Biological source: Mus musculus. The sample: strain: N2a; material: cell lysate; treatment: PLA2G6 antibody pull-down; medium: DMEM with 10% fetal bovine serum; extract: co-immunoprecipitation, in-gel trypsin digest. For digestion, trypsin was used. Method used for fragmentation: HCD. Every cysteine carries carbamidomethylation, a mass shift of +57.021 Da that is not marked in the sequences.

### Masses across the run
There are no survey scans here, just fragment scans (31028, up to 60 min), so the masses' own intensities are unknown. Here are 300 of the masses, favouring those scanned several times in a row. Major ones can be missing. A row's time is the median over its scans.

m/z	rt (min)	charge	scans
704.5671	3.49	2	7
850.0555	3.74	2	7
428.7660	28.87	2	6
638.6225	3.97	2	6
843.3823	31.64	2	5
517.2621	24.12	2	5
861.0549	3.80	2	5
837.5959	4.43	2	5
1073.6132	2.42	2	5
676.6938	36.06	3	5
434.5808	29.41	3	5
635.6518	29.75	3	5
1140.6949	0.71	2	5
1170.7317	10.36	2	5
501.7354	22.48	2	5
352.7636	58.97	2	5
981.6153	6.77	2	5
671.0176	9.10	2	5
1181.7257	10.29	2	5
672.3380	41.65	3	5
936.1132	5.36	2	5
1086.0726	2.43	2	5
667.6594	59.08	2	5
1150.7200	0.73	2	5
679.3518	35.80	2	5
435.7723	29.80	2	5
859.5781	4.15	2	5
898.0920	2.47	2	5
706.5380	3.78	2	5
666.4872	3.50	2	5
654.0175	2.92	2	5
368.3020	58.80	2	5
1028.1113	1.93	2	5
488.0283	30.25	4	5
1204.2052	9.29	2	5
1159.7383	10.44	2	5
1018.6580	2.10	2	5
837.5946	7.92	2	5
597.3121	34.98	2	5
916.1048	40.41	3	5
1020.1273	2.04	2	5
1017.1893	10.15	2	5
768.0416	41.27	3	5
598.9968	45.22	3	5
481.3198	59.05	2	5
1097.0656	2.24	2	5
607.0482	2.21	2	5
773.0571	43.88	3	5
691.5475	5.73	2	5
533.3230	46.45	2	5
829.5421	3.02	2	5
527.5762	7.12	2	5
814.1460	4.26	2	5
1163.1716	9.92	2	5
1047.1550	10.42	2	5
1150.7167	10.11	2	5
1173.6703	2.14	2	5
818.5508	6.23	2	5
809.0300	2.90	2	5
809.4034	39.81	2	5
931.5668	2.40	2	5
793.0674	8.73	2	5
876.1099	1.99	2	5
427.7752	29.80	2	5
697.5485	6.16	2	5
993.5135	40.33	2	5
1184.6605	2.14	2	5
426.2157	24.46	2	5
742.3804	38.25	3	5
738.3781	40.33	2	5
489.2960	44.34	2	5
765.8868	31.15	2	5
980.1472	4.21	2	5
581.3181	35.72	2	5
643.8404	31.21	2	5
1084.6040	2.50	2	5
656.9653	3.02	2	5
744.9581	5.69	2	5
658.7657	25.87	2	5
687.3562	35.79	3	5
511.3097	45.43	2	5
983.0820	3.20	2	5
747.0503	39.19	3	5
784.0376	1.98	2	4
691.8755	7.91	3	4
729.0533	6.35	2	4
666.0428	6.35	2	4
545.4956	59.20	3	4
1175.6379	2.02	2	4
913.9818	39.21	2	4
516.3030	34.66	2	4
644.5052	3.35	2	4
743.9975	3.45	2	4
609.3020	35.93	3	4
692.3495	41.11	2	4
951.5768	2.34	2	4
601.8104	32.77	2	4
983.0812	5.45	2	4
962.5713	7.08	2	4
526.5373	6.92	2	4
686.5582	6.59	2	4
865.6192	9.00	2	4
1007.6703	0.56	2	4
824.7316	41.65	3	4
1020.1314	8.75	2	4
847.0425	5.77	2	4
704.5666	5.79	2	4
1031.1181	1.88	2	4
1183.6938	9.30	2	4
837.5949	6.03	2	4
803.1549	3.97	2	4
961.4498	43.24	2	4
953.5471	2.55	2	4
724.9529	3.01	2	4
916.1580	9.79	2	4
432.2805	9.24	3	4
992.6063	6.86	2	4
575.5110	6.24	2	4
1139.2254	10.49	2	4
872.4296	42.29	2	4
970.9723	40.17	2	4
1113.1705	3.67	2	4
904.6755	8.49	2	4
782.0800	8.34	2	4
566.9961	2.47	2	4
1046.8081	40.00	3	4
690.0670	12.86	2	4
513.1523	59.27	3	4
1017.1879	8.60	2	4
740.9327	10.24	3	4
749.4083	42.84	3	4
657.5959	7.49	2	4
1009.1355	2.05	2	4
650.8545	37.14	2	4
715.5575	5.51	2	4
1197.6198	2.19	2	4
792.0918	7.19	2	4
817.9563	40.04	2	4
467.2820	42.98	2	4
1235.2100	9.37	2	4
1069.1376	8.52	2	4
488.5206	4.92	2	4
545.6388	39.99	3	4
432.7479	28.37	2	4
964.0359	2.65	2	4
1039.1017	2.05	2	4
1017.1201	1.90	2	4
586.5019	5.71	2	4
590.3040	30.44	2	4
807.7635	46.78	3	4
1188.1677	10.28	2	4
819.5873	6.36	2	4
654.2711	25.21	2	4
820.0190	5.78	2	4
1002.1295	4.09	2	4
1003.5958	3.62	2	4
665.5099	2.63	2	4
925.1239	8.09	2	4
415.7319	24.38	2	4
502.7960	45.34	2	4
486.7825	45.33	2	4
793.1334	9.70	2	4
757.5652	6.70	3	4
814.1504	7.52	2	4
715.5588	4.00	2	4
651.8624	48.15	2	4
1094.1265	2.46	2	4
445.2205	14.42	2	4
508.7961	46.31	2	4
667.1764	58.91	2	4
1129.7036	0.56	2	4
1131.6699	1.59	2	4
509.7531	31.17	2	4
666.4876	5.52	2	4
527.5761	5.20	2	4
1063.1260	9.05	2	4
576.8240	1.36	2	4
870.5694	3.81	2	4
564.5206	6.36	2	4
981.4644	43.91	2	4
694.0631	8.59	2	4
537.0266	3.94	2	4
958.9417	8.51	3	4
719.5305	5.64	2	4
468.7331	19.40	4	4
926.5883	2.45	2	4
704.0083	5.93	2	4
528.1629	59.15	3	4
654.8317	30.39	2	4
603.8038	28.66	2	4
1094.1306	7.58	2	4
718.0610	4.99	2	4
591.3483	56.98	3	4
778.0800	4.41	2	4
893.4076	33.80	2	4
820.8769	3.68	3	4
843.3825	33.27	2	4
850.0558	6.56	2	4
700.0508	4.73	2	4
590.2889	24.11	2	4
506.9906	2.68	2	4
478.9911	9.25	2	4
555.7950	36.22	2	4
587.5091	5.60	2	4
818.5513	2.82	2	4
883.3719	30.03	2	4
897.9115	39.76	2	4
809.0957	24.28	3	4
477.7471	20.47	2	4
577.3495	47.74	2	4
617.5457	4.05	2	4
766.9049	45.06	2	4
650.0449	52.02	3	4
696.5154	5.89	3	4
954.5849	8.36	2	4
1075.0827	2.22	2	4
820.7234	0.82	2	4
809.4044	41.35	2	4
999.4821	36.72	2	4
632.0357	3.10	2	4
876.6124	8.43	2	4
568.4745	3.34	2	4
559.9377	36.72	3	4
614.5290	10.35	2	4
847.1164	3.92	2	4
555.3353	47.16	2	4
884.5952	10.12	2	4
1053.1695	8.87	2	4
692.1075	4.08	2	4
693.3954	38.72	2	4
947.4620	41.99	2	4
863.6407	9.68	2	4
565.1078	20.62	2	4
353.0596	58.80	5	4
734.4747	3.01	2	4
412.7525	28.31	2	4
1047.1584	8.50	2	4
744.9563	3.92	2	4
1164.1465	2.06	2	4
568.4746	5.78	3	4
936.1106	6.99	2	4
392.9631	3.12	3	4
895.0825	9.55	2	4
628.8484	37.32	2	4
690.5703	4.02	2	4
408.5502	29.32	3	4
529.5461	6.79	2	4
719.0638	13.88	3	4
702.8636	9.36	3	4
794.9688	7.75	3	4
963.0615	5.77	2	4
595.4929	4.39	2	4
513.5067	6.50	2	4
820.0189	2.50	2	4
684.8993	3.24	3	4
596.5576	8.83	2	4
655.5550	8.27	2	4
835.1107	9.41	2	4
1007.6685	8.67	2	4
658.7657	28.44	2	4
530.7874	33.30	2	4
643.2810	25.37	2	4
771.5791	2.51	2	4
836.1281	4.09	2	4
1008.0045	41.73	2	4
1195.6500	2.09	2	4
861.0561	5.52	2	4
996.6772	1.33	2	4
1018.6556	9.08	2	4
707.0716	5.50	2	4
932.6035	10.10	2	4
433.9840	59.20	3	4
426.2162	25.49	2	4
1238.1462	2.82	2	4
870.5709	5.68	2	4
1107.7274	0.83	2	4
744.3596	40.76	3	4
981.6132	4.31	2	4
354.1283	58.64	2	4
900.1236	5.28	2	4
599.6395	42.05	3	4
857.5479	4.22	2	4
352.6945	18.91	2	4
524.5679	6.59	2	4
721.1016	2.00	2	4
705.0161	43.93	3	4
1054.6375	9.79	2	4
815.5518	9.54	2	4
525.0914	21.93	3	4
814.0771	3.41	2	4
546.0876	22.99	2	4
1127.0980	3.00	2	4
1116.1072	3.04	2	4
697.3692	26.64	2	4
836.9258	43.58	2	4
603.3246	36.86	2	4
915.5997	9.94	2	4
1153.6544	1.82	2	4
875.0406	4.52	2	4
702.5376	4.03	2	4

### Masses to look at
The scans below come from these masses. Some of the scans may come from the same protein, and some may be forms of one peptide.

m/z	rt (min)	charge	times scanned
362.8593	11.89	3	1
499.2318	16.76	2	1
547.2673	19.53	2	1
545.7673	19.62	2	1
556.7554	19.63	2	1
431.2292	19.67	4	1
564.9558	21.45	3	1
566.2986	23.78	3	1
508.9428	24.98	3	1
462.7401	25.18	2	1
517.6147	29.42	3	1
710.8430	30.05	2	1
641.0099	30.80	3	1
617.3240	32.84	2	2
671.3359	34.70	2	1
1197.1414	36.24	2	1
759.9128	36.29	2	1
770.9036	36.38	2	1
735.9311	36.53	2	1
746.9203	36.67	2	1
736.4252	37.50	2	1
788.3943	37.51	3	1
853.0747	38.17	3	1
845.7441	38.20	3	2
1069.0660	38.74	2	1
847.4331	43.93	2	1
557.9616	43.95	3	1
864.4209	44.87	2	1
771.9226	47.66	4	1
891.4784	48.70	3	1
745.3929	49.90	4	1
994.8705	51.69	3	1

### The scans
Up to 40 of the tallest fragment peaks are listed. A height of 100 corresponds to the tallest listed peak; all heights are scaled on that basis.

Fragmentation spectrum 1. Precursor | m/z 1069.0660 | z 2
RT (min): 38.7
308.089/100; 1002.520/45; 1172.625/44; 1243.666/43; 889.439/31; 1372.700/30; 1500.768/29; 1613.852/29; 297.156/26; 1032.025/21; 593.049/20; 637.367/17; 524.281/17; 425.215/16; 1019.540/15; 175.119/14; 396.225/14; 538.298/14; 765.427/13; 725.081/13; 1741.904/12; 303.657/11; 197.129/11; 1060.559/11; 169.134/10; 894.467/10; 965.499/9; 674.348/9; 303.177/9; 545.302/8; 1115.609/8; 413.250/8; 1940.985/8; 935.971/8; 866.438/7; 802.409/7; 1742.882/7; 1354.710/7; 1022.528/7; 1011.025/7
Peaks accounted for: a(2)+ 169.134 | y(1)+ 175.119 | b(2)+ 197.129 | int. PAQ 297.156 | y(2)+ 303.177 | b(4)+ 396.225 | int. PAQQ 425.215 | b(5)+ 524.281 | int. PAQQL 538.298 | y(4)+ 545.302 | b(6)+ 637.367 | y(5)+ 674.348 | b(7)+ 765.427 | y(6)+ 802.409 | y(7)+ 889.439 | b(8)+ 894.467 | b(9)+ 965.499 | y(8)+ 1002.520 | y(18)-NH3++ 1011.025 | y(18)++ 1019.540 | b(10)+ 1022.528 | parent-NH3++ 1060.559 | y(9)+ 1115.609 | y(10)+ 1172.625 | y(11)+ 1243.666 | y(12)-H2O+ 1354.710 | y(12)+ 1372.700 | y(13)+ 1500.768 | y(14)+ 1613.852 | y(15)+ 1741.904 | y(17)+ 1940.985
Hits: {"VPAQQLQEAGILSQEELQR": "almost certain"}

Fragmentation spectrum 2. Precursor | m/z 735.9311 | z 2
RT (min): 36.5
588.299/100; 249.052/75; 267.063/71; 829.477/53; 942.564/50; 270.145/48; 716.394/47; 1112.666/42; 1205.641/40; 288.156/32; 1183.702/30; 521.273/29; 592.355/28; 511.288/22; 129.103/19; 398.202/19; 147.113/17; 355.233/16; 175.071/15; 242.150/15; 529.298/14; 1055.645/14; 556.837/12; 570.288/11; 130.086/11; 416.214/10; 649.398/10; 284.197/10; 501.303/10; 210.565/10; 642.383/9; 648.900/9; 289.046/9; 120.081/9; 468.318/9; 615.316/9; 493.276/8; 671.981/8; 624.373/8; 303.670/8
Peaks accounted for: y(1)-H2O+ 129.103 | y(1)-NH3+ 130.086 | y(1)+ 147.113 | b(2)+ 175.071 | int. IAG 242.150 | b(3)-H2O+ 270.145 | int. GLL 284.197 | b(3)+ 288.156 | int. IAGL 355.233 | b(5)-H2O+ 398.202 | b(5)+ 416.214 | a(6)+ 501.303 | b(6)-H2O+ 511.288 | b(6)+ 529.298 | y(10)++ 556.837 | y(5)-H2O+ 570.288 | y(5)+ 588.299 | y(11)++ 592.355 | b(7)-H2O+ 624.373 | b(7)+ 642.383 | y(12)++ 648.900 | y(12)++ isotope 649.398 | y(6)+ 716.394 | y(7)+ 829.477 | y(8)+ 942.564 | y(9)+ 1055.645 | y(10)+ 1112.666 | y(11)+ 1183.702
Hits: {"SSIAGLLLKPTNEK": "almost certain"}

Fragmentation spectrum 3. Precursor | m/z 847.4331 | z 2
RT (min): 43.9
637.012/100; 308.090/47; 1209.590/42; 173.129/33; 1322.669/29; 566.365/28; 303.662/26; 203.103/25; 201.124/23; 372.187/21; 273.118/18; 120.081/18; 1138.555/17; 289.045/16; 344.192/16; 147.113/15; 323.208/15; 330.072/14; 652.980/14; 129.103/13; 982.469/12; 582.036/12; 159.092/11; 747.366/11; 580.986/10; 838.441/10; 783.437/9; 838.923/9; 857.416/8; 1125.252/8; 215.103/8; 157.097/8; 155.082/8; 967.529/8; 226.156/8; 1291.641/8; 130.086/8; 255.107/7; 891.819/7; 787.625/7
Peaks accounted for: y(1)-H2O+ 129.103 | y(1)-NH3+ 130.086 | y(1)+ 147.113 | imm W 159.092 | b(3)-H2O+ 255.107 | b(3)+ 273.118 | a(4)+ 344.192 | b(4)+ 372.187 | parent-H2O++ 838.441 | parent-NH3++ 838.923 | y(8)+ 982.469 | y(10)+ 1138.555 | y(11)+ 1209.590 | b(12)+ 1291.641 | y(12)+ 1322.669
Hits: {"GTNVIAGVWLEEAGQK with a sodium ion in place of a proton (+21.982 Da) (unlocalised)": "about even"}

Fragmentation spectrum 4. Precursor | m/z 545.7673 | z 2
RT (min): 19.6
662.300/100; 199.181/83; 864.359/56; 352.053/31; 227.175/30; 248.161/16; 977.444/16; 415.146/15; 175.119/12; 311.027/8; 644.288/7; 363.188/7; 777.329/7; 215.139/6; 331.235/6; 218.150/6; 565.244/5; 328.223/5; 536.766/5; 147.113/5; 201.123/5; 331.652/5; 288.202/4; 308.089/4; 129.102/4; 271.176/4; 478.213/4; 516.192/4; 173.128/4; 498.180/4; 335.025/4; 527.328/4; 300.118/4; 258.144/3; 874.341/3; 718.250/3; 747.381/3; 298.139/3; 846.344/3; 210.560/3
Peaks accounted for: y(1)-H2O+ 129.102 | y(1)+ 147.113 | int. LS-CO 173.128 | a(2)+ 199.181 | int. LS 201.123 | b(2)+ 227.175 | y(2)+ 248.161 | int. SDP 300.118 | y(6)++ 331.652 | y(3)+ 363.188 | int. DPSD 415.146 | y(4)+ 478.213 | int. PSDDT 516.192 | parent-H2O++ 536.766 | y(5)+ 565.244 | y(6)-H2O+ 644.288 | y(6)+ 662.300 | y(7)+ 777.329 | y(8)-H2O+ 846.344 | y(8)+ 864.359 | y(9)+ 977.444
Hits: {"ILSDPSDDTK": "almost certain"}

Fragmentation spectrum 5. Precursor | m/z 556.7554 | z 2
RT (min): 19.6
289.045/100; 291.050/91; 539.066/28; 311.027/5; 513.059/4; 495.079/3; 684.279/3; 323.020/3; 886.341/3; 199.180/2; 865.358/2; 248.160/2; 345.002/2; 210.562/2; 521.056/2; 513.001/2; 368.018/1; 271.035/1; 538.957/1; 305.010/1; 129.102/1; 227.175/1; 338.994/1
Peaks accounted for: y(1)-H2O+ 129.102 | a(2)+ 199.180 | b(2)+ 227.175 | y(2)+ 248.160 | y(6)+ 684.279 | b(8)+ 865.358 | y(8)+ 886.341
Hits: {"ILSDPSDDTK and a sodium ion in place of a proton (+21.982 Da), position not fixed by the fragments": "about even"}

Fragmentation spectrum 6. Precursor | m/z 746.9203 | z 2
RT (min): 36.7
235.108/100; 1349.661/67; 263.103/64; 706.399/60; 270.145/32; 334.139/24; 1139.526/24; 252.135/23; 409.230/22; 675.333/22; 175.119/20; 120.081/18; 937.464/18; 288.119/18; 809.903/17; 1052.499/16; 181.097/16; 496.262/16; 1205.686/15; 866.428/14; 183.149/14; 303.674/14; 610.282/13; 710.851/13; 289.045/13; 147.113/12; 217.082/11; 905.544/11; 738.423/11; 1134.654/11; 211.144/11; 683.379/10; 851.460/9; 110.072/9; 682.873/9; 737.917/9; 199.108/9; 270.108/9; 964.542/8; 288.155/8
Peaks accounted for: y(1)+ 147.113 | b(3)-H2O+ 270.145 | b(3)+ 288.155 | y(5)+ 610.282 | parent-H2O++ 737.917 | parent-H2O++ isotope 738.423 | y(7)+ 851.460 | y(8)+ 964.542 | y(10)+ 1134.654 | y(11)+ 1205.686
Hits: {"SSIAGLLLKPTNEK plus a sodium ion in place of a proton (+21.982 Da), site not determined": "about even"}

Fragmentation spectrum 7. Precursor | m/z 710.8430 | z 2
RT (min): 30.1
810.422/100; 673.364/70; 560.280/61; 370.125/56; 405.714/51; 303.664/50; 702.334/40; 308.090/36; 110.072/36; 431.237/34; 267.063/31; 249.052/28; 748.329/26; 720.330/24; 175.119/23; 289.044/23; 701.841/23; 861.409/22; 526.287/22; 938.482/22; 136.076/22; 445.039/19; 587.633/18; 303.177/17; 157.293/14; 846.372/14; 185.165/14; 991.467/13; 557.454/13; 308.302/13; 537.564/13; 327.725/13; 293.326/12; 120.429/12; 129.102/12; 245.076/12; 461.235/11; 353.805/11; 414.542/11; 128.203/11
Peaks accounted for: imm H 110.072 | y(1)+ 175.119 | y(2)+ 303.177 | b(3)+ 370.125 | y(6)++ 405.714 | y(3)+ 431.237 | y(7)-NH3++ 461.235 | y(8)++ 526.287 | y(4)+ 560.280 | y(5)+ 673.364 | parent-H2O++ 701.841 | parent-NH3++ 702.334 | a(6)+ 720.330 | b(6)+ 748.329 | y(6)+ 810.422 | b(7)+ 861.409 | y(7)+ 938.482
Hits: {"(pyro)-QEELQHLEQQR": "almost certain"}

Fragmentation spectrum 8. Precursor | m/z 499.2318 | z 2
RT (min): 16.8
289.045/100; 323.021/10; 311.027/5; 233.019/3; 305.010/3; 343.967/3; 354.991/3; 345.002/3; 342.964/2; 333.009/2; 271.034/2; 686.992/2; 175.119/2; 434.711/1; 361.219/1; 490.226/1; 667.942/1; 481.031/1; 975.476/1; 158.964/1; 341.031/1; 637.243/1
Peaks accounted for: none
Hits: unknown

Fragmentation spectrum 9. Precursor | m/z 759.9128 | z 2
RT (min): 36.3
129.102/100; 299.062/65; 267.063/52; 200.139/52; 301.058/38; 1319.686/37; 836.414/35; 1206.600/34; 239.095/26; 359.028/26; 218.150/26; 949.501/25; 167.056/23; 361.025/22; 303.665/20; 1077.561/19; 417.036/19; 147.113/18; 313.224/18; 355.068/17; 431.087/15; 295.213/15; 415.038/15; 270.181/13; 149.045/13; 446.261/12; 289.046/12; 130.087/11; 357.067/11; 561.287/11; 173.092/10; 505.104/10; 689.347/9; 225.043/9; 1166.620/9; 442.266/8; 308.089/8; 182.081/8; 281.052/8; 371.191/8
Peaks accounted for: y(1)-H2O+ 129.102 | y(1)-NH3+ 130.087 | y(1)+ 147.113 | b(2)+ 200.139 | y(2)+ 218.150 | b(3)-H2O+ 295.213 | b(3)+ 313.224 | int. LEQ 371.191 | b(4)+ 442.266 | y(4)+ 446.261 | y(5)+ 561.287 | y(6)+ 689.347 | y(7)+ 836.414 | y(8)+ 949.501 | y(9)+ 1077.561 | y(10)+ 1206.600 | y(11)+ 1319.686
Hits: {"AKLEQLFQDEVAK": "almost certain"}

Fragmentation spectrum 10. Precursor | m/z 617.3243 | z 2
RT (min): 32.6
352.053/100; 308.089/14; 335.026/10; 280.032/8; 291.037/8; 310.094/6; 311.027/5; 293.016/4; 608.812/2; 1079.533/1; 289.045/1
Peaks accounted for: none
Hits: none found

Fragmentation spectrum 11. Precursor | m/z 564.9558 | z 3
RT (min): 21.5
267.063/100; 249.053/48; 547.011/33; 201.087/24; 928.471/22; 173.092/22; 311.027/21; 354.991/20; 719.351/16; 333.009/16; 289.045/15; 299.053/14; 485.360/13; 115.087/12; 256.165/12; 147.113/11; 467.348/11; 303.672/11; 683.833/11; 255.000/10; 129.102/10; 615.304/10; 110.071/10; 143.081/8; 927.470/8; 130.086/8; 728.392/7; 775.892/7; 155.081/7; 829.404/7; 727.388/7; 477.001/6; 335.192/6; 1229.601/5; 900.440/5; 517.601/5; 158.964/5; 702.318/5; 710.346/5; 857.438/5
Peaks accounted for: imm H 110.071 | a(2)+ 115.087 | y(1)-H2O+ 129.102 | y(1)-NH3+ 130.086 | b(2)+ 143.081 | y(1)+ 147.113 | b(3)+ 256.165 | y(3)+ 335.192 | y(15)+++ 517.601 | y(12)++ 615.304 | y(13)++ 683.833 | b(7)+ 702.318 | y(14)-H2O++ 710.346 | y(14)++ 719.351 | y(15)++ 775.892 | y(12)+ 1229.601
Hits: {"AALAHSEIATTQAASTK plus a sodium ion in place of a proton (+21.982 Da), site not determined": "about even"}

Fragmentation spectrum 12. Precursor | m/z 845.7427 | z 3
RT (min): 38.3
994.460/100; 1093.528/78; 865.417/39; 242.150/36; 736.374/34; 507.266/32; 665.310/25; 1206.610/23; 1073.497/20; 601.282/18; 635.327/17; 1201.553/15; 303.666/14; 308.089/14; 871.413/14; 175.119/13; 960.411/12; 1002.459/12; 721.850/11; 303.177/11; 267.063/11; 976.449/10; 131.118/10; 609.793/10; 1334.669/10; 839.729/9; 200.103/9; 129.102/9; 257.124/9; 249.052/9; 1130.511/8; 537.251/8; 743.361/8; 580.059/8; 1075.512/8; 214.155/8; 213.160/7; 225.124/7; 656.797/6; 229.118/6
Peaks accounted for: y(1)+ 175.119 | int. AQ 200.103 | int. LV 213.160 | a(2)+ 214.155 | b(2)-NH3+ 225.124 | int. VE 229.118 | b(2)+ 242.150 | int. QQ 257.124 | y(2)+ 303.177 | y(4)+ 507.266 | b(9)++ 537.251 | b(10)++ 601.282 | y(5)+ 635.327 | b(11)-NH3++ 656.797 | b(11)++ 665.310 | b(12)++ 721.850 | y(6)+ 736.374 | b(6)+ 743.361 | y(7)+ 865.417 | b(7)+ 871.413 | y(8)-H2O+ 976.449 | y(8)+ 994.460 | b(8)+ 1002.459 | b(9)+ 1073.497 | y(9)-H2O+ 1075.512 | y(9)+ 1093.528 | b(10)+ 1201.553 | y(10)+ 1206.610 | y(11)+ 1334.669
Hits: {"LQEDKEQMAQQLVEETQGFQR": "almost certain"}

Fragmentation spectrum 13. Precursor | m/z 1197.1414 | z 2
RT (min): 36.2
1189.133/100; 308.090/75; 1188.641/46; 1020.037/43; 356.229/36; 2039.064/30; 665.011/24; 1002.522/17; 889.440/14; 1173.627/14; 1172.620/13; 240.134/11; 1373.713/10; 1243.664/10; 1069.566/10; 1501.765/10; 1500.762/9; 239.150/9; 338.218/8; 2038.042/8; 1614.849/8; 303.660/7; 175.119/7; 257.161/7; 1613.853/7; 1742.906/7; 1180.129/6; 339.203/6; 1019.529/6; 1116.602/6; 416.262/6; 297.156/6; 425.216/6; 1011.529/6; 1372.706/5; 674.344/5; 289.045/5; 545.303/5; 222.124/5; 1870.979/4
Against scan 1, this peptide measures about 256.15 Da heavier. Recurring here: that scan's y(7)+, y(8)+, y(10)+, y(11)+, y(12)+, y(13)+, y(14)+ and y(18)++.
Peaks accounted for: y(1)+ 175.119 | b(2)-H2O+ 239.150 | b(2)-NH3+ 240.134 | b(2)+ 257.161 | int. PAQ 297.156 | b(3)-H2O+ 338.218 | b(3)-NH3+ 339.203 | b(3)+ 356.229 | y(3)+ 416.262 | int. PAQQ 425.216 | y(4)+ 545.303 | y(5)+ 674.344 | y(7)+ 889.440 | y(8)+ 1002.522 | y(18)++ 1019.529 | y(10)+ 1172.620 | y(10)+ isotope 1173.627 | parent-NH3++ 1188.641 | parent-NH3++ isotope 1189.133 | y(11)+ 1243.664 | y(12)+ 1372.706 | y(13)+ 1500.762 | y(13)+ isotope 1501.765 | y(14)+ 1613.853 | y(14)+ isotope 1614.849 | y(18)+ 2038.042
Hits: {"QKVPAQQLQEAGILSQEELQR": "almost certain"}

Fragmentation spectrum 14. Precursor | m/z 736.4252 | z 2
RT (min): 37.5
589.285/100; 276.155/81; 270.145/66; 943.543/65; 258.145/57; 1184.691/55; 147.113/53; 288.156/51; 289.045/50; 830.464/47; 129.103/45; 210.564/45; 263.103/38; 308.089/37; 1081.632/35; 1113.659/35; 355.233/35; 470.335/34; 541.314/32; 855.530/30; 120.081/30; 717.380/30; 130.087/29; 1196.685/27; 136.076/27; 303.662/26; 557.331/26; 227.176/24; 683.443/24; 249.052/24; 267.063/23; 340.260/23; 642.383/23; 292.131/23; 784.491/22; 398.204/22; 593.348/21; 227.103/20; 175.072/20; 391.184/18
Compared with scan 2, the neutral mass is about 0.99 Da heavier. Recurring here: scan 2's b(2)+, b(3)+, b(7)+ and y(1)+. Moved by the same mass: scan 2's y(5)+ to 589.285, y(6)+ to 717.380, y(7)+ to 830.464, y(8)+ to 943.543, y(10)+ to 1113.659.
Peaks accounted for: y(1)-H2O+ 129.103 | y(1)-NH3+ 130.087 | y(1)+ 147.113 | b(2)+ 175.072 | int. LL 227.176 | y(2)-H2O+ 258.145 | b(3)-H2O+ 270.145 | y(2)+ 276.155 | b(3)+ 288.156 | int. LLL 340.260 | int. IAGL 355.233 | y(3)+ 391.184 | b(5)-H2O+ 398.204 | y(10)++ 557.331 | y(5)+ 589.285 | b(7)+ 642.383 | y(6)+ 717.380 | y(7)+ 830.464 | y(8)+ 943.543 | y(10)+ 1113.659 | y(11)+ 1184.691 | b(12)+ 1196.685
Hits: {"SSIAGLLLKPTN(deam)EK": "almost certain"}

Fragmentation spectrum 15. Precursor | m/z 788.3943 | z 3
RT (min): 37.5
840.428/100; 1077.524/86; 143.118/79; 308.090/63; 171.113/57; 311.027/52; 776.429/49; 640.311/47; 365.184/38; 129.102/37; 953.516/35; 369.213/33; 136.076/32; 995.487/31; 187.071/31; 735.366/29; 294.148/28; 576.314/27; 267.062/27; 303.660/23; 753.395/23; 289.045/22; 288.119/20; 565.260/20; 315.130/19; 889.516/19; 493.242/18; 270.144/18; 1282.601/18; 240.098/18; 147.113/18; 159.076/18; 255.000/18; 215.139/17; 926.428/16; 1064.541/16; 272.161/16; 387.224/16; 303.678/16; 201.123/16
Peaks accounted for: y(1)-H2O+ 129.102 | imm Y 136.076 | a(2)+ 143.118 | y(1)+ 147.113 | int. TG 159.076 | b(2)+ 171.113 | int. GE 187.071 | int. VT 201.123 | b(3)+ 272.161 | int. TGE 288.119 | y(2)+ 294.148 | int. GEQ 315.130 | y(3)+ 365.184 | y(4)+ 493.242 | y(5)-CH4SO+ 576.314 | y(5)+ 640.311 | b(7)+ 735.366 | y(6)+ 753.395 | y(7)-CH4SO+ 776.429 | y(7)+ 840.428 | y(8)-CH4SO+ 889.516 | y(8)+ 953.516 | b(9)+ 995.487 | y(9)-NH3+ 1064.541 | b(12)+ 1282.601
Hits: {"AVTGYKDPYTGEQISLFQAM(ox)K": "almost certain"}

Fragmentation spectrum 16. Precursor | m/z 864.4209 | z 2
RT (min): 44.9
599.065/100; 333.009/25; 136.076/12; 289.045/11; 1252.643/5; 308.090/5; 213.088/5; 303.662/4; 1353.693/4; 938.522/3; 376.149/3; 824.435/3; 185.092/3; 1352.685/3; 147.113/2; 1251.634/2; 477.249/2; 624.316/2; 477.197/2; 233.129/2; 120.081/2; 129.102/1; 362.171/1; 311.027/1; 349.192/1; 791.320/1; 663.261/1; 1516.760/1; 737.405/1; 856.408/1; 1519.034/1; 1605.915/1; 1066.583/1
Peaks accounted for: imm F 120.081 | y(1)-H2O+ 129.102 | imm Y 136.076 | y(1)+ 147.113 | a(2)+ 185.092 | b(2)+ 213.088 | y(3)+ 349.192 | int. PYT 362.171 | b(3)+ 376.149 | b(4)+ 477.197 | y(4)+ 477.249 | y(5)+ 624.316 | b(6)+ 663.261 | y(6)+ 737.405 | b(7)+ 791.320 | y(7)+ 824.435 | y(11)+ 1251.634 | y(12)+ 1352.685 | y(12)+ isotope 1353.693
Hits: {"DPYTGEQISLFQAMK": "almost certain"}

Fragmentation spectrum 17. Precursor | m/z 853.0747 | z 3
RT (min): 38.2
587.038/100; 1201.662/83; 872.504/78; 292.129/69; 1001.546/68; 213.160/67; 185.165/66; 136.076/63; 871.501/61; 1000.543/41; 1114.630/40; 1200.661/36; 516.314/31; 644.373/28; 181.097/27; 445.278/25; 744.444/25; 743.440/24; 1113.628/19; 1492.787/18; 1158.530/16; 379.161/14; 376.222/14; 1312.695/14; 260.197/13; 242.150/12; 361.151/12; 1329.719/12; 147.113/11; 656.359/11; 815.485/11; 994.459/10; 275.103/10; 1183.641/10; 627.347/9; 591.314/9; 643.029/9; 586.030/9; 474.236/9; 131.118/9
Peaks accounted for: none
Hits: no peptide assigned

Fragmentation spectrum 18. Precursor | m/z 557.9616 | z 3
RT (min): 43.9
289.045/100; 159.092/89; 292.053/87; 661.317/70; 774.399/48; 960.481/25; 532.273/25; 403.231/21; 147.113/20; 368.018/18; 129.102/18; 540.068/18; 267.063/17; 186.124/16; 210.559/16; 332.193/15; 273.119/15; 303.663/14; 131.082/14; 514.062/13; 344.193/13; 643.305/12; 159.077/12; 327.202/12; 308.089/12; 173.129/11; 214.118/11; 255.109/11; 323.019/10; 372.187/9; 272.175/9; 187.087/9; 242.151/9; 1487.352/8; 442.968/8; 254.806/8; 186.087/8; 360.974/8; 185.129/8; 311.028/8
Peaks accounted for: y(1)-H2O+ 129.102 | a(2)+ 131.082 | y(1)+ 147.113 | b(2)+ 159.077 | imm W 159.092 | int. IA 185.129 | int. GQ 186.087 | int. NV-CO 186.124 | int. NV 214.118 | int. IAG 242.151 | b(3)-H2O+ 255.109 | b(3)+ 273.119 | int. NVI 327.202 | y(3)+ 332.193 | a(4)+ 344.193 | b(4)+ 372.187 | y(4)+ 403.231 | y(5)+ 532.273 | y(6)-H2O+ 643.305 | y(6)+ 661.317 | y(7)+ 774.399 | y(8)+ 960.481
Hits: {"GTNVIAGVWLEEAGQK": "almost certain"}

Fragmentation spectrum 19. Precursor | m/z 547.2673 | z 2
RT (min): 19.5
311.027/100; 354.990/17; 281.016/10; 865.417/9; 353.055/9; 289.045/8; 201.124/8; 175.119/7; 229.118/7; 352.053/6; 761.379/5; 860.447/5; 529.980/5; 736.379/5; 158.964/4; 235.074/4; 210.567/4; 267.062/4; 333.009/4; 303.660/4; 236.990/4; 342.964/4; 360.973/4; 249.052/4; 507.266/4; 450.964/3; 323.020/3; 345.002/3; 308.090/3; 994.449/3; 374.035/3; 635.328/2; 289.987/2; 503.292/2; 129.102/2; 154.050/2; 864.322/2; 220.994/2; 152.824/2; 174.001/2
Compared with scan 12, this peptide measures about 1441.69 Da lighter. Recurring here: that scan's y(1)+, y(4)+, y(5)+, y(6)+, y(7)+ and y(8)+.
Peaks accounted for: y(1)+ 175.119 | a(2)+ 201.124 | b(2)+ 229.118 | y(4)+ 507.266 | y(5)+ 635.328 | y(6)+ 736.379 | y(7)+ 865.417 | y(8)+ 994.449
Hits: {"VEETQGFQR": "almost certain"}

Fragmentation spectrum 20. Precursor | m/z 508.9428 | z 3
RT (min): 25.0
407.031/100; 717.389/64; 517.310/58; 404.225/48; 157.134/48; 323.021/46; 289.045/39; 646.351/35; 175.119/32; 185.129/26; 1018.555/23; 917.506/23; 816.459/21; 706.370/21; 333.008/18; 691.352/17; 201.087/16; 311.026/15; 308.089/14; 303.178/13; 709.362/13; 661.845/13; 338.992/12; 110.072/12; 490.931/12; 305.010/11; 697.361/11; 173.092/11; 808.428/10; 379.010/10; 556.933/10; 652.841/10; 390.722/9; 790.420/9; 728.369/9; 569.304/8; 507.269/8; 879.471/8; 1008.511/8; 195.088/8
Peaks accounted for: imm H 110.072 | a(2)+ 157.134 | int. AE-CO 173.092 | y(1)+ 175.119 | b(2)+ 185.129 | int. GH 195.088 | int. AE 201.087 | y(2)+ 303.178 | y(3)+ 404.225 | b(5)+ 507.269 | y(4)+ 517.310 | y(10)-H2O++ 569.304 | y(5)+ 646.351 | y(12)-H2O++ 661.845 | b(7)-H2O+ 691.352 | y(13)-H2O++ 697.361 | y(13)++ 706.370 | b(7)+ 709.362 | y(6)+ 717.389 | b(8)-H2O+ 790.420 | b(8)+ 808.428 | y(7)+ 816.459 | b(9)+ 879.471 | y(8)+ 917.506 | b(10)+ 1008.511 | y(9)+ 1018.555
Hits: {"LAQGHTTVAELTQR": "almost certain"}

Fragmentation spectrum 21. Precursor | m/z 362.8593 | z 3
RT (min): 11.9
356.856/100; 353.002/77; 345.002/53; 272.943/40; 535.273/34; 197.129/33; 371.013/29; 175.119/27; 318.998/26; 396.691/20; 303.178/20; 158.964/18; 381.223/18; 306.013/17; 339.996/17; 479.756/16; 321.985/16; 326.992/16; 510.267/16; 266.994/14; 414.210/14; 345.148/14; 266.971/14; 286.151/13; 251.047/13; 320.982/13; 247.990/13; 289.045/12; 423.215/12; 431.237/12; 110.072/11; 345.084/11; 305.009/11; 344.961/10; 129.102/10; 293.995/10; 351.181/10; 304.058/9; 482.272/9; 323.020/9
Peaks accounted for: y(1)+ 175.119 | y(2)-NH3+ 286.151 | y(2)+ 303.178 | parent-H2O+++ 356.856 | b(3)-NH3+ 381.223 | y(3)-NH3+ 414.210 | y(6)++ 423.215 | y(3)+ 431.237 | y(7)++ 479.756 | b(4)-NH3+ 510.267
Hits: {"QLREEQQR": "almost certain"}

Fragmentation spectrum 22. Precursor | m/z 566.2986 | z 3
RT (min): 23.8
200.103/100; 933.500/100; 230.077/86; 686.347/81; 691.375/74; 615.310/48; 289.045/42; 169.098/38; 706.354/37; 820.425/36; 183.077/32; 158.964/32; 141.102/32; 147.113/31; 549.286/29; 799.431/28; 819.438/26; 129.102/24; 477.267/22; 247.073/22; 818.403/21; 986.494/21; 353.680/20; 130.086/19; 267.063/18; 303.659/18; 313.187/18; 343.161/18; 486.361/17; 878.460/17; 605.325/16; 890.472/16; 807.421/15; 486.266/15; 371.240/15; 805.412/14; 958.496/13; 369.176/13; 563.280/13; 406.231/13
Peaks accounted for: y(1)-H2O+ 129.102 | y(1)-NH3+ 130.086 | a(2)+ 141.102 | y(1)+ 147.113 | b(2)+ 169.098 | b(7)++ 353.680 | y(4)+ 406.231 | y(5)+ 477.267 | y(6)+ 605.325 | b(7)+ 706.354 | y(8)+ 807.421 | b(8)+ 819.438 | y(9)+ 878.460 | b(9)+ 890.472
Hits: {"(+26)-AALAHSEIATTQAASTK": "more likely than not"}

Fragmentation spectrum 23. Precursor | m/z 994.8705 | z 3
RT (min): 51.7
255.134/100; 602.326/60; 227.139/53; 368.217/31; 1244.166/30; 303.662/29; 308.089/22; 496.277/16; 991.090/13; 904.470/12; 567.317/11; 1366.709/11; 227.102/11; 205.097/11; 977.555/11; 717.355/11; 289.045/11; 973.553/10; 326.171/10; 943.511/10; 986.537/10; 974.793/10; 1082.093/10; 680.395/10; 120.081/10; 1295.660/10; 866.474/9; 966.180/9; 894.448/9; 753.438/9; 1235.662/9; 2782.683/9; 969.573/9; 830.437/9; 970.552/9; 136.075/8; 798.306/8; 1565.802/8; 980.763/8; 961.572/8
Peaks accounted for: int. PE 227.102 | a(2)+ 227.139 | b(2)+ 255.134 | int. PEV 326.171 | b(3)+ 368.217 | b(4)+ 496.277 | int. PEVAVA 567.317 | y(6)+ 602.326 | y(7)+ 717.355 | y(8)+ 830.437 | y(18)++ 904.470 | y(25)++ 1244.166 | y(13)+ 1295.660 | y(14)+ 1366.709 | y(16)+ 1565.802
Hits: {"(+26)-DLLQPEVAVALLEAQAGTGHIIDPATSAR": "less likely"}

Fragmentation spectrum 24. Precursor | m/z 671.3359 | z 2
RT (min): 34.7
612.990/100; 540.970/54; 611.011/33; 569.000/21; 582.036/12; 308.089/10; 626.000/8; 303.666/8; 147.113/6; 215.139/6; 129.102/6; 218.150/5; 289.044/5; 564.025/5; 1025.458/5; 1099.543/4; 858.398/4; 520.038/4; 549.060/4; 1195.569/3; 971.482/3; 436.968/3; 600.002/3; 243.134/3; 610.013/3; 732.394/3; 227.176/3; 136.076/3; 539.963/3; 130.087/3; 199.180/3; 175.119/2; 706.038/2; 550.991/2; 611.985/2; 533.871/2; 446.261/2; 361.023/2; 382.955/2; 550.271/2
Peaks accounted for: y(1)-H2O+ 129.102 | y(1)-NH3+ 130.087 | y(1)+ 147.113 | a(2)+ 215.139 | y(2)+ 218.150 | b(2)+ 243.134 | y(4)+ 446.261 | y(9)++ 550.271 | y(7)+ 858.398 | y(8)+ 971.482 | b(8)+ 1025.458 | y(9)+ 1099.543 | b(10)+ 1195.569
Hits: {"LEQLFQDEVAK, carrying a sodium ion in place of a proton (+21.982 Da) at an undetermined site": "about even"}

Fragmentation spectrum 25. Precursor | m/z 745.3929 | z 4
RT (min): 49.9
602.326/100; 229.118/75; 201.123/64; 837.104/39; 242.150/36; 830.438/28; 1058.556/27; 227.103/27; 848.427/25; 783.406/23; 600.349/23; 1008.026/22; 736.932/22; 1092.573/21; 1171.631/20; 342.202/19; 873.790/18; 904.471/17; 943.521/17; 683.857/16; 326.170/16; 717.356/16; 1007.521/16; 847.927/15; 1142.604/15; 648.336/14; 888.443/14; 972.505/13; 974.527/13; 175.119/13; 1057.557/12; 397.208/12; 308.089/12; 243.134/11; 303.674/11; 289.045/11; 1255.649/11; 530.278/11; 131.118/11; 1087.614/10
Peaks accounted for: y(1)+ 175.119 | a(2)+ 201.123 | b(2)+ 229.118 | int. LQ 242.150 | int. LE 243.134 | int. IDP 326.170 | b(3)+ 342.202 | int. IDPA 397.208 | y(6)+ 602.326 | y(13)++ 648.336 | y(14)++ 683.857 | y(7)+ 717.356 | y(16)++ 783.406 | y(8)+ 830.438 | y(25)+++ 837.104 | y(17)++ 847.927 | y(17)++ isotope 848.427 | b(8)+ 888.443 | y(18)++ 904.471 | y(9)+ 943.521 | b(10)+ 1058.556 | b(11)+ 1171.631
Hits: {"DLLQPEVAVALLEAQAGTGHIIDPATSAR with a sodium ion in place of a proton (+21.982 Da) (unlocalised)": "highly likely"}

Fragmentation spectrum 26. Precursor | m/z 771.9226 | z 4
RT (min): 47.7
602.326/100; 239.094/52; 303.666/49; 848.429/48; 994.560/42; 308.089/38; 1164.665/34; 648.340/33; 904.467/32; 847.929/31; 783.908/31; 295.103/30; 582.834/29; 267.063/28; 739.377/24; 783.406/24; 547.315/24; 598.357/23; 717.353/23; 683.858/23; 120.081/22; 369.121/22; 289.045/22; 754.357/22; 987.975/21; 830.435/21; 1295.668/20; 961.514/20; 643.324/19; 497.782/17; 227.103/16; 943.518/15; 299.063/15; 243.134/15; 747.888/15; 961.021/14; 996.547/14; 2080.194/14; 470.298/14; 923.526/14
Relative to scan 25, this peptide measures about 106.12 Da heavier. Shared peaks include that scan's y(7)+, y(8)+, y(9)+, y(13)++, y(14)++, y(16)++, y(17)++ and y(18)++. Moved by the same mass: that scan's b(8)+ to 994.560 (b(9)+ here), b(10)+ to 1164.665 (b(11)+ here).
Peaks accounted for: b(2)-NH3+ 227.103 | int. LE 243.134 | b(4)+ 470.298 | b(9)++ 497.782 | b(10)++ 547.315 | b(11)++ 582.834 | b(5)+ 598.357 | y(6)+ 602.326 | y(13)++ 648.340 | y(14)++ 683.858 | y(7)+ 717.353 | y(15)-NH3++ 739.377 | y(15)++ 747.888 | y(16)++ 783.406 | y(16)++ isotope 783.908 | y(8)+ 830.435 | y(17)++ 847.929 | y(17)++ isotope 848.429 | y(18)++ 904.467 | b(8)+ 923.526 | y(9)+ 943.518 | y(19)++ 961.021 | b(9)+ 994.560 | b(11)+ 1164.665 | y(13)+ 1295.668
Hits: {"KDLLQPEVAVALLEAQAGTGHIIDPATSAR": "almost certain"}

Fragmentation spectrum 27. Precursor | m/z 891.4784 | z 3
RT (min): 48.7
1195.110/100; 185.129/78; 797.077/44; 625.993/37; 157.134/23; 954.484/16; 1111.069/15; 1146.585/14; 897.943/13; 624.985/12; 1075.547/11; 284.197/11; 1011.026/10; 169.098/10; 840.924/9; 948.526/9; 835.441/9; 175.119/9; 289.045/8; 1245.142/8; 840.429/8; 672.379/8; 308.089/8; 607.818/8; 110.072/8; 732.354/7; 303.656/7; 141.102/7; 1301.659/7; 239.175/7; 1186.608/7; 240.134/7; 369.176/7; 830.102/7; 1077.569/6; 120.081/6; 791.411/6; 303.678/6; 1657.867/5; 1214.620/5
Peaks accounted for: imm H 110.072 | int. PA-CO 141.102 | a(2)+ 157.134 | int. PA 169.098 | y(1)+ 175.119 | b(2)+ 185.129 | int. PAA 240.134 | b(3)+ 284.197 | int. PAAE 369.176 | y(9)++ 607.818 | y(5)+ 672.379 | y(21)+++ 797.077 | y(22)+++ 830.102 | y(6)+ 835.441 | y(15)++ 897.943 | y(7)+ 948.526 | y(16)++ 954.484 | y(17)++ 1011.026 | y(18)++ 1075.547 | y(8)+ 1077.569 | y(19)++ 1111.069 | y(20)++ 1146.585 | y(21)-NH3++ 1186.608 | y(21)++ 1195.110 | y(9)+ 1214.620 | y(10)+ 1301.659 | y(14)+ 1657.867
Hits: {"ALVPAAELLDSGVISHELYQQLQR and a sodium ion in place of a proton (+21.982 Da), position not fixed by the fragments": "highly likely"}

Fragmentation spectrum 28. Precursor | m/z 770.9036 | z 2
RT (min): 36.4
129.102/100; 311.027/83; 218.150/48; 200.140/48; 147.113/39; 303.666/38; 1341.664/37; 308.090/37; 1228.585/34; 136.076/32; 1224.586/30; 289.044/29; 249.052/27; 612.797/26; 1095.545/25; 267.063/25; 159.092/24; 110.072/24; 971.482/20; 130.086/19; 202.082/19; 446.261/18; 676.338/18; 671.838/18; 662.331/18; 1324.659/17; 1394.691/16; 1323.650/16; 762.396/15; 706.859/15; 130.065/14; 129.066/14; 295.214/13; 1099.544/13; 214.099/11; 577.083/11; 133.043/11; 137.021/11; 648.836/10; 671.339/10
Against scan 9, the neutral mass is about 21.98 Da heavier. Shared peaks include scan 9's b(2)+, y(1)+, y(2)+ and y(4)+. Shifted by that mass: scan 9's y(8)+ to 971.482, y(9)+ to 1099.544, y(10)+ to 1228.585, y(11)+ to 1341.664.
Peaks accounted for: y(1)-H2O+ 129.102 | y(1)-NH3+ 130.086 | y(1)+ 147.113 | b(2)+ 200.140 | y(2)+ 218.150 | b(3)-H2O+ 295.214 | y(4)+ 446.261 | b(10)++ 612.797 | b(11)++ 662.331 | y(11)++ 671.339 | parent-NH3++ 762.396 | y(8)+ 971.482 | b(9)+ 1095.545 | y(9)+ 1099.544 | b(10)+ 1224.586 | y(10)+ 1228.585 | b(11)+ 1323.650 | b(11)+ isotope 1324.659 | y(11)+ 1341.664 | b(12)+ 1394.691
Hits: {"AKLEQLFQDEVAK with a sodium ion in place of a proton (+21.982 Da) (unlocalised)": "highly likely"}

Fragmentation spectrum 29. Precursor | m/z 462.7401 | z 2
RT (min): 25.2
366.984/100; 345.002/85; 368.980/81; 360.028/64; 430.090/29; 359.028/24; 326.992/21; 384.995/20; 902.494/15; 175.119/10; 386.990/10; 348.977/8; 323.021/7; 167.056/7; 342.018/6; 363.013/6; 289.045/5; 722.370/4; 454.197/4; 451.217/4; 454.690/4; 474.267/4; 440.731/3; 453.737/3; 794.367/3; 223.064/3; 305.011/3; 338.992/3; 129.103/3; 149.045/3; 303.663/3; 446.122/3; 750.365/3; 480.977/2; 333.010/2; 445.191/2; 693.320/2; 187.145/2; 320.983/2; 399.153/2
Peaks accounted for: none
Hits: not identified

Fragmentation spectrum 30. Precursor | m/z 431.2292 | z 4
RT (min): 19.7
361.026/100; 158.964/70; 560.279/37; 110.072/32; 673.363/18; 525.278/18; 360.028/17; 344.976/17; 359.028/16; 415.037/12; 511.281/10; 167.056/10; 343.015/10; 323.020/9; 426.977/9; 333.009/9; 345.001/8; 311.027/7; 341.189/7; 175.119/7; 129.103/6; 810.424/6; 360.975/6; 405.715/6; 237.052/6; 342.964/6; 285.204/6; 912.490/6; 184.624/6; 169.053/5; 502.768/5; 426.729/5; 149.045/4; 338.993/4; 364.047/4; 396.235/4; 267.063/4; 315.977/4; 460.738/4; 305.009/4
Compared with scan 7, this peptide measures about 301.22 Da heavier. The peaks in common include that scan's y(1)+, y(4)+, y(5)+, y(6)+ and y(6)++.
Peaks accounted for: imm H 110.072 | y(1)+ 175.119 | b(2)+ 285.204 | b(3)-NH3+ 396.235 | y(6)++ 405.715 | parent-H2O++++ 426.729 | parent-NH3++++ 426.977 | y(7)-H2O++ 460.738 | b(8)++ 525.278 | y(4)+ 560.279 | y(5)+ 673.363 | y(6)+ 810.424 | b(7)+ 912.490
Hits: {"RKQEELQHLEQQR": "highly likely"}

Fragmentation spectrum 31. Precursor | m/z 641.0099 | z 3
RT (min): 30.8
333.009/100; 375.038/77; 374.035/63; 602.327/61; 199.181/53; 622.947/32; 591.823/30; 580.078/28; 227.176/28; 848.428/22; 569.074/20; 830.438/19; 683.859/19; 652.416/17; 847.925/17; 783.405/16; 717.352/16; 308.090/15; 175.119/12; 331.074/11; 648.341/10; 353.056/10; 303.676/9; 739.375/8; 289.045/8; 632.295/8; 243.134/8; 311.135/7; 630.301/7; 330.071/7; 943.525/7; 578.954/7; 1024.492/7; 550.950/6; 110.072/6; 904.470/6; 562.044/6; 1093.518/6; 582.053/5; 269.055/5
Relative to scan 26, this peptide measures about 1163.65 Da lighter. Recurring here: scan 26's y(7)+, y(8)+, y(9)+, y(13)++, y(14)++, y(16)++, y(17)++ and y(18)++.
Peaks accounted for: imm H 110.072 | y(1)+ 175.119 | a(2)+ 199.181 | b(2)+ 227.176 | y(6)+ 602.327 | y(13)++ 648.341 | y(14)++ 683.859 | y(7)+ 717.352 | y(15)-NH3++ 739.375 | y(16)++ 783.405 | y(8)+ 830.438 | y(17)++ 847.925 | y(17)++ isotope 848.428 | y(18)++ 904.470 | y(9)+ 943.525
Hits: {"LLEAQAGTGHIIDPATSAR": "almost certain"}

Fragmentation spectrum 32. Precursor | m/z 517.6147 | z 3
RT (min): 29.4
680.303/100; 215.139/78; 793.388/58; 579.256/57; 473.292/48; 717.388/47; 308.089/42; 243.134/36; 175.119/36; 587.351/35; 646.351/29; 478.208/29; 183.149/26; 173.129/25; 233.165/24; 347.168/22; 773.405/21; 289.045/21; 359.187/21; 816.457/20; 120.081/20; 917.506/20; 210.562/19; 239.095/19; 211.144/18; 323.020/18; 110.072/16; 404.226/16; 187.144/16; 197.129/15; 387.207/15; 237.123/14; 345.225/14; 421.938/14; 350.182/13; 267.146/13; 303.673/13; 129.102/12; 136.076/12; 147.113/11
Relative to scan 20, this peptide measures about 26.02 Da heavier. The peaks in common include scan 20's y(1)+, y(3)+, y(5)+, y(6)+, y(7)+ and y(8)+. Shifted by that mass: that scan's b(2)+ to 211.144.
Peaks accounted for: imm H 110.072 | y(1)+ 175.119 | a(2)+ 183.149 | b(2)+ 211.144 | b(5)++ 267.146 | b(7)-H2O++ 359.187 | y(3)+ 404.226 | y(5)+ 646.351 | y(6)+ 717.388 | y(7)+ 816.457 | y(8)+ 917.506
Hits: {"(+26)-LAQGHTTVAELTQR": "highly likely"}

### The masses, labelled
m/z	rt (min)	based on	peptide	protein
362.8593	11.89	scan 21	QLREEQQR	Plec
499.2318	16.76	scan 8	unassigned	-
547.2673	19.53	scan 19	VEETQGFQR	Plec
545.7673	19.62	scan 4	ILSDPSDDTK	Plec (or a close relative)
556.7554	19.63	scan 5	ILSDPSDDTK, carrying a sodium ion in place of a proton (+21.982 Da) at an undetermined site (only a guess)	Plec (or a close relative), if the peptide is right
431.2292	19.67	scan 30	RKQEELQHLEQQR	Plec
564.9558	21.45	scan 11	AALAHSEIATTQAASTK, carrying a sodium ion in place of a proton (+21.982 Da) at an undetermined site (only a guess)	Plec, if the peptide is right
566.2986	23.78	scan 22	(+26)-AALAHSEIATTQAASTK (uncertain)	Plec, if the peptide is right
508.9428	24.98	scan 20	LAQGHTTVAELTQR	Plec
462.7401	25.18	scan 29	unassigned	-
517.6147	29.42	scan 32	(+26)-LAQGHTTVAELTQR	Plec
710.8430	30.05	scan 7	(pyro)-QEELQHLEQQR	Plec
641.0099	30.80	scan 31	LLEAQAGTGHIIDPATSAR	Plec
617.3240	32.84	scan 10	unassigned	-
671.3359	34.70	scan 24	LEQLFQDEVAK with a sodium ion in place of a proton (+21.982 Da); the site is not settled (only a guess)	Plec, if the peptide is right
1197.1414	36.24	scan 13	QKVPAQQLQEAGILSQEELQR	Plec
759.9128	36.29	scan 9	AKLEQLFQDEVAK	Plec
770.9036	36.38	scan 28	AKLEQLFQDEVAK and a sodium ion in place of a proton (+21.982 Da), position not fixed by the fragments	Plec
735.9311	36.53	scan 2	SSIAGLLLKPTNEK	Plec
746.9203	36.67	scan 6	SSIAGLLLKPTNEK with a sodium ion in place of a proton (+21.982 Da) (unlocalised) (only a guess)	Plec, if the peptide is right
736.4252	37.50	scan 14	SSIAGLLLKPTN(deam)EK	Plec
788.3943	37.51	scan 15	AVTGYKDPYTGEQISLFQAM(ox)K	Plec
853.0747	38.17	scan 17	unassigned	-
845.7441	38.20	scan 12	LQEDKEQMAQQLVEETQGFQR	Plec
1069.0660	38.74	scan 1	VPAQQLQEAGILSQEELQR	Plec
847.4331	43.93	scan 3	GTNVIAGVWLEEAGQK with a sodium ion in place of a proton (+21.982 Da) (unlocalised) (only a guess)	Plec, if the peptide is right
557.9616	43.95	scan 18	GTNVIAGVWLEEAGQK	Plec
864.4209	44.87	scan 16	DPYTGEQISLFQAMK	Plec
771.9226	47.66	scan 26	KDLLQPEVAVALLEAQAGTGHIIDPATSAR	Plec
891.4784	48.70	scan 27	ALVPAAELLDSGVISHELYQQLQR, carrying a sodium ion in place of a proton (+21.982 Da) at an undetermined site	Plec
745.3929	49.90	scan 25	DLLQPEVAVALLEAQAGTGHIIDPATSAR with a sodium ion in place of a proton (+21.982 Da) (unlocalised)	Plec
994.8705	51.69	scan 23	(+26)-DLLQPEVAVALLEAQAGTGHIIDPATSAR (only a guess)	Plec, if the peptide is right

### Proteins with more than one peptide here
- Scans 1, 2, 4, 7, 9, 12, 13, 14, 15, 16, 18, 19, 20, 21, 25, 26, 27, 28, 30, 31 and 32: 18 peptides of Plectin (Plec, Q9QXS1). These scans cover residues 2491-2511, 2659-2671, 2674-2681, 2713-2725, 2795-2829, 2840-2853, 2917-2937, 2986-2995, 3123-3146, 3166-3181 and 3190-3219 of its 4691 residues. 1 of the peptides could also come from a close relative. Scans 3, 5, 6, 11, 22, 23 and 24 may belong here too.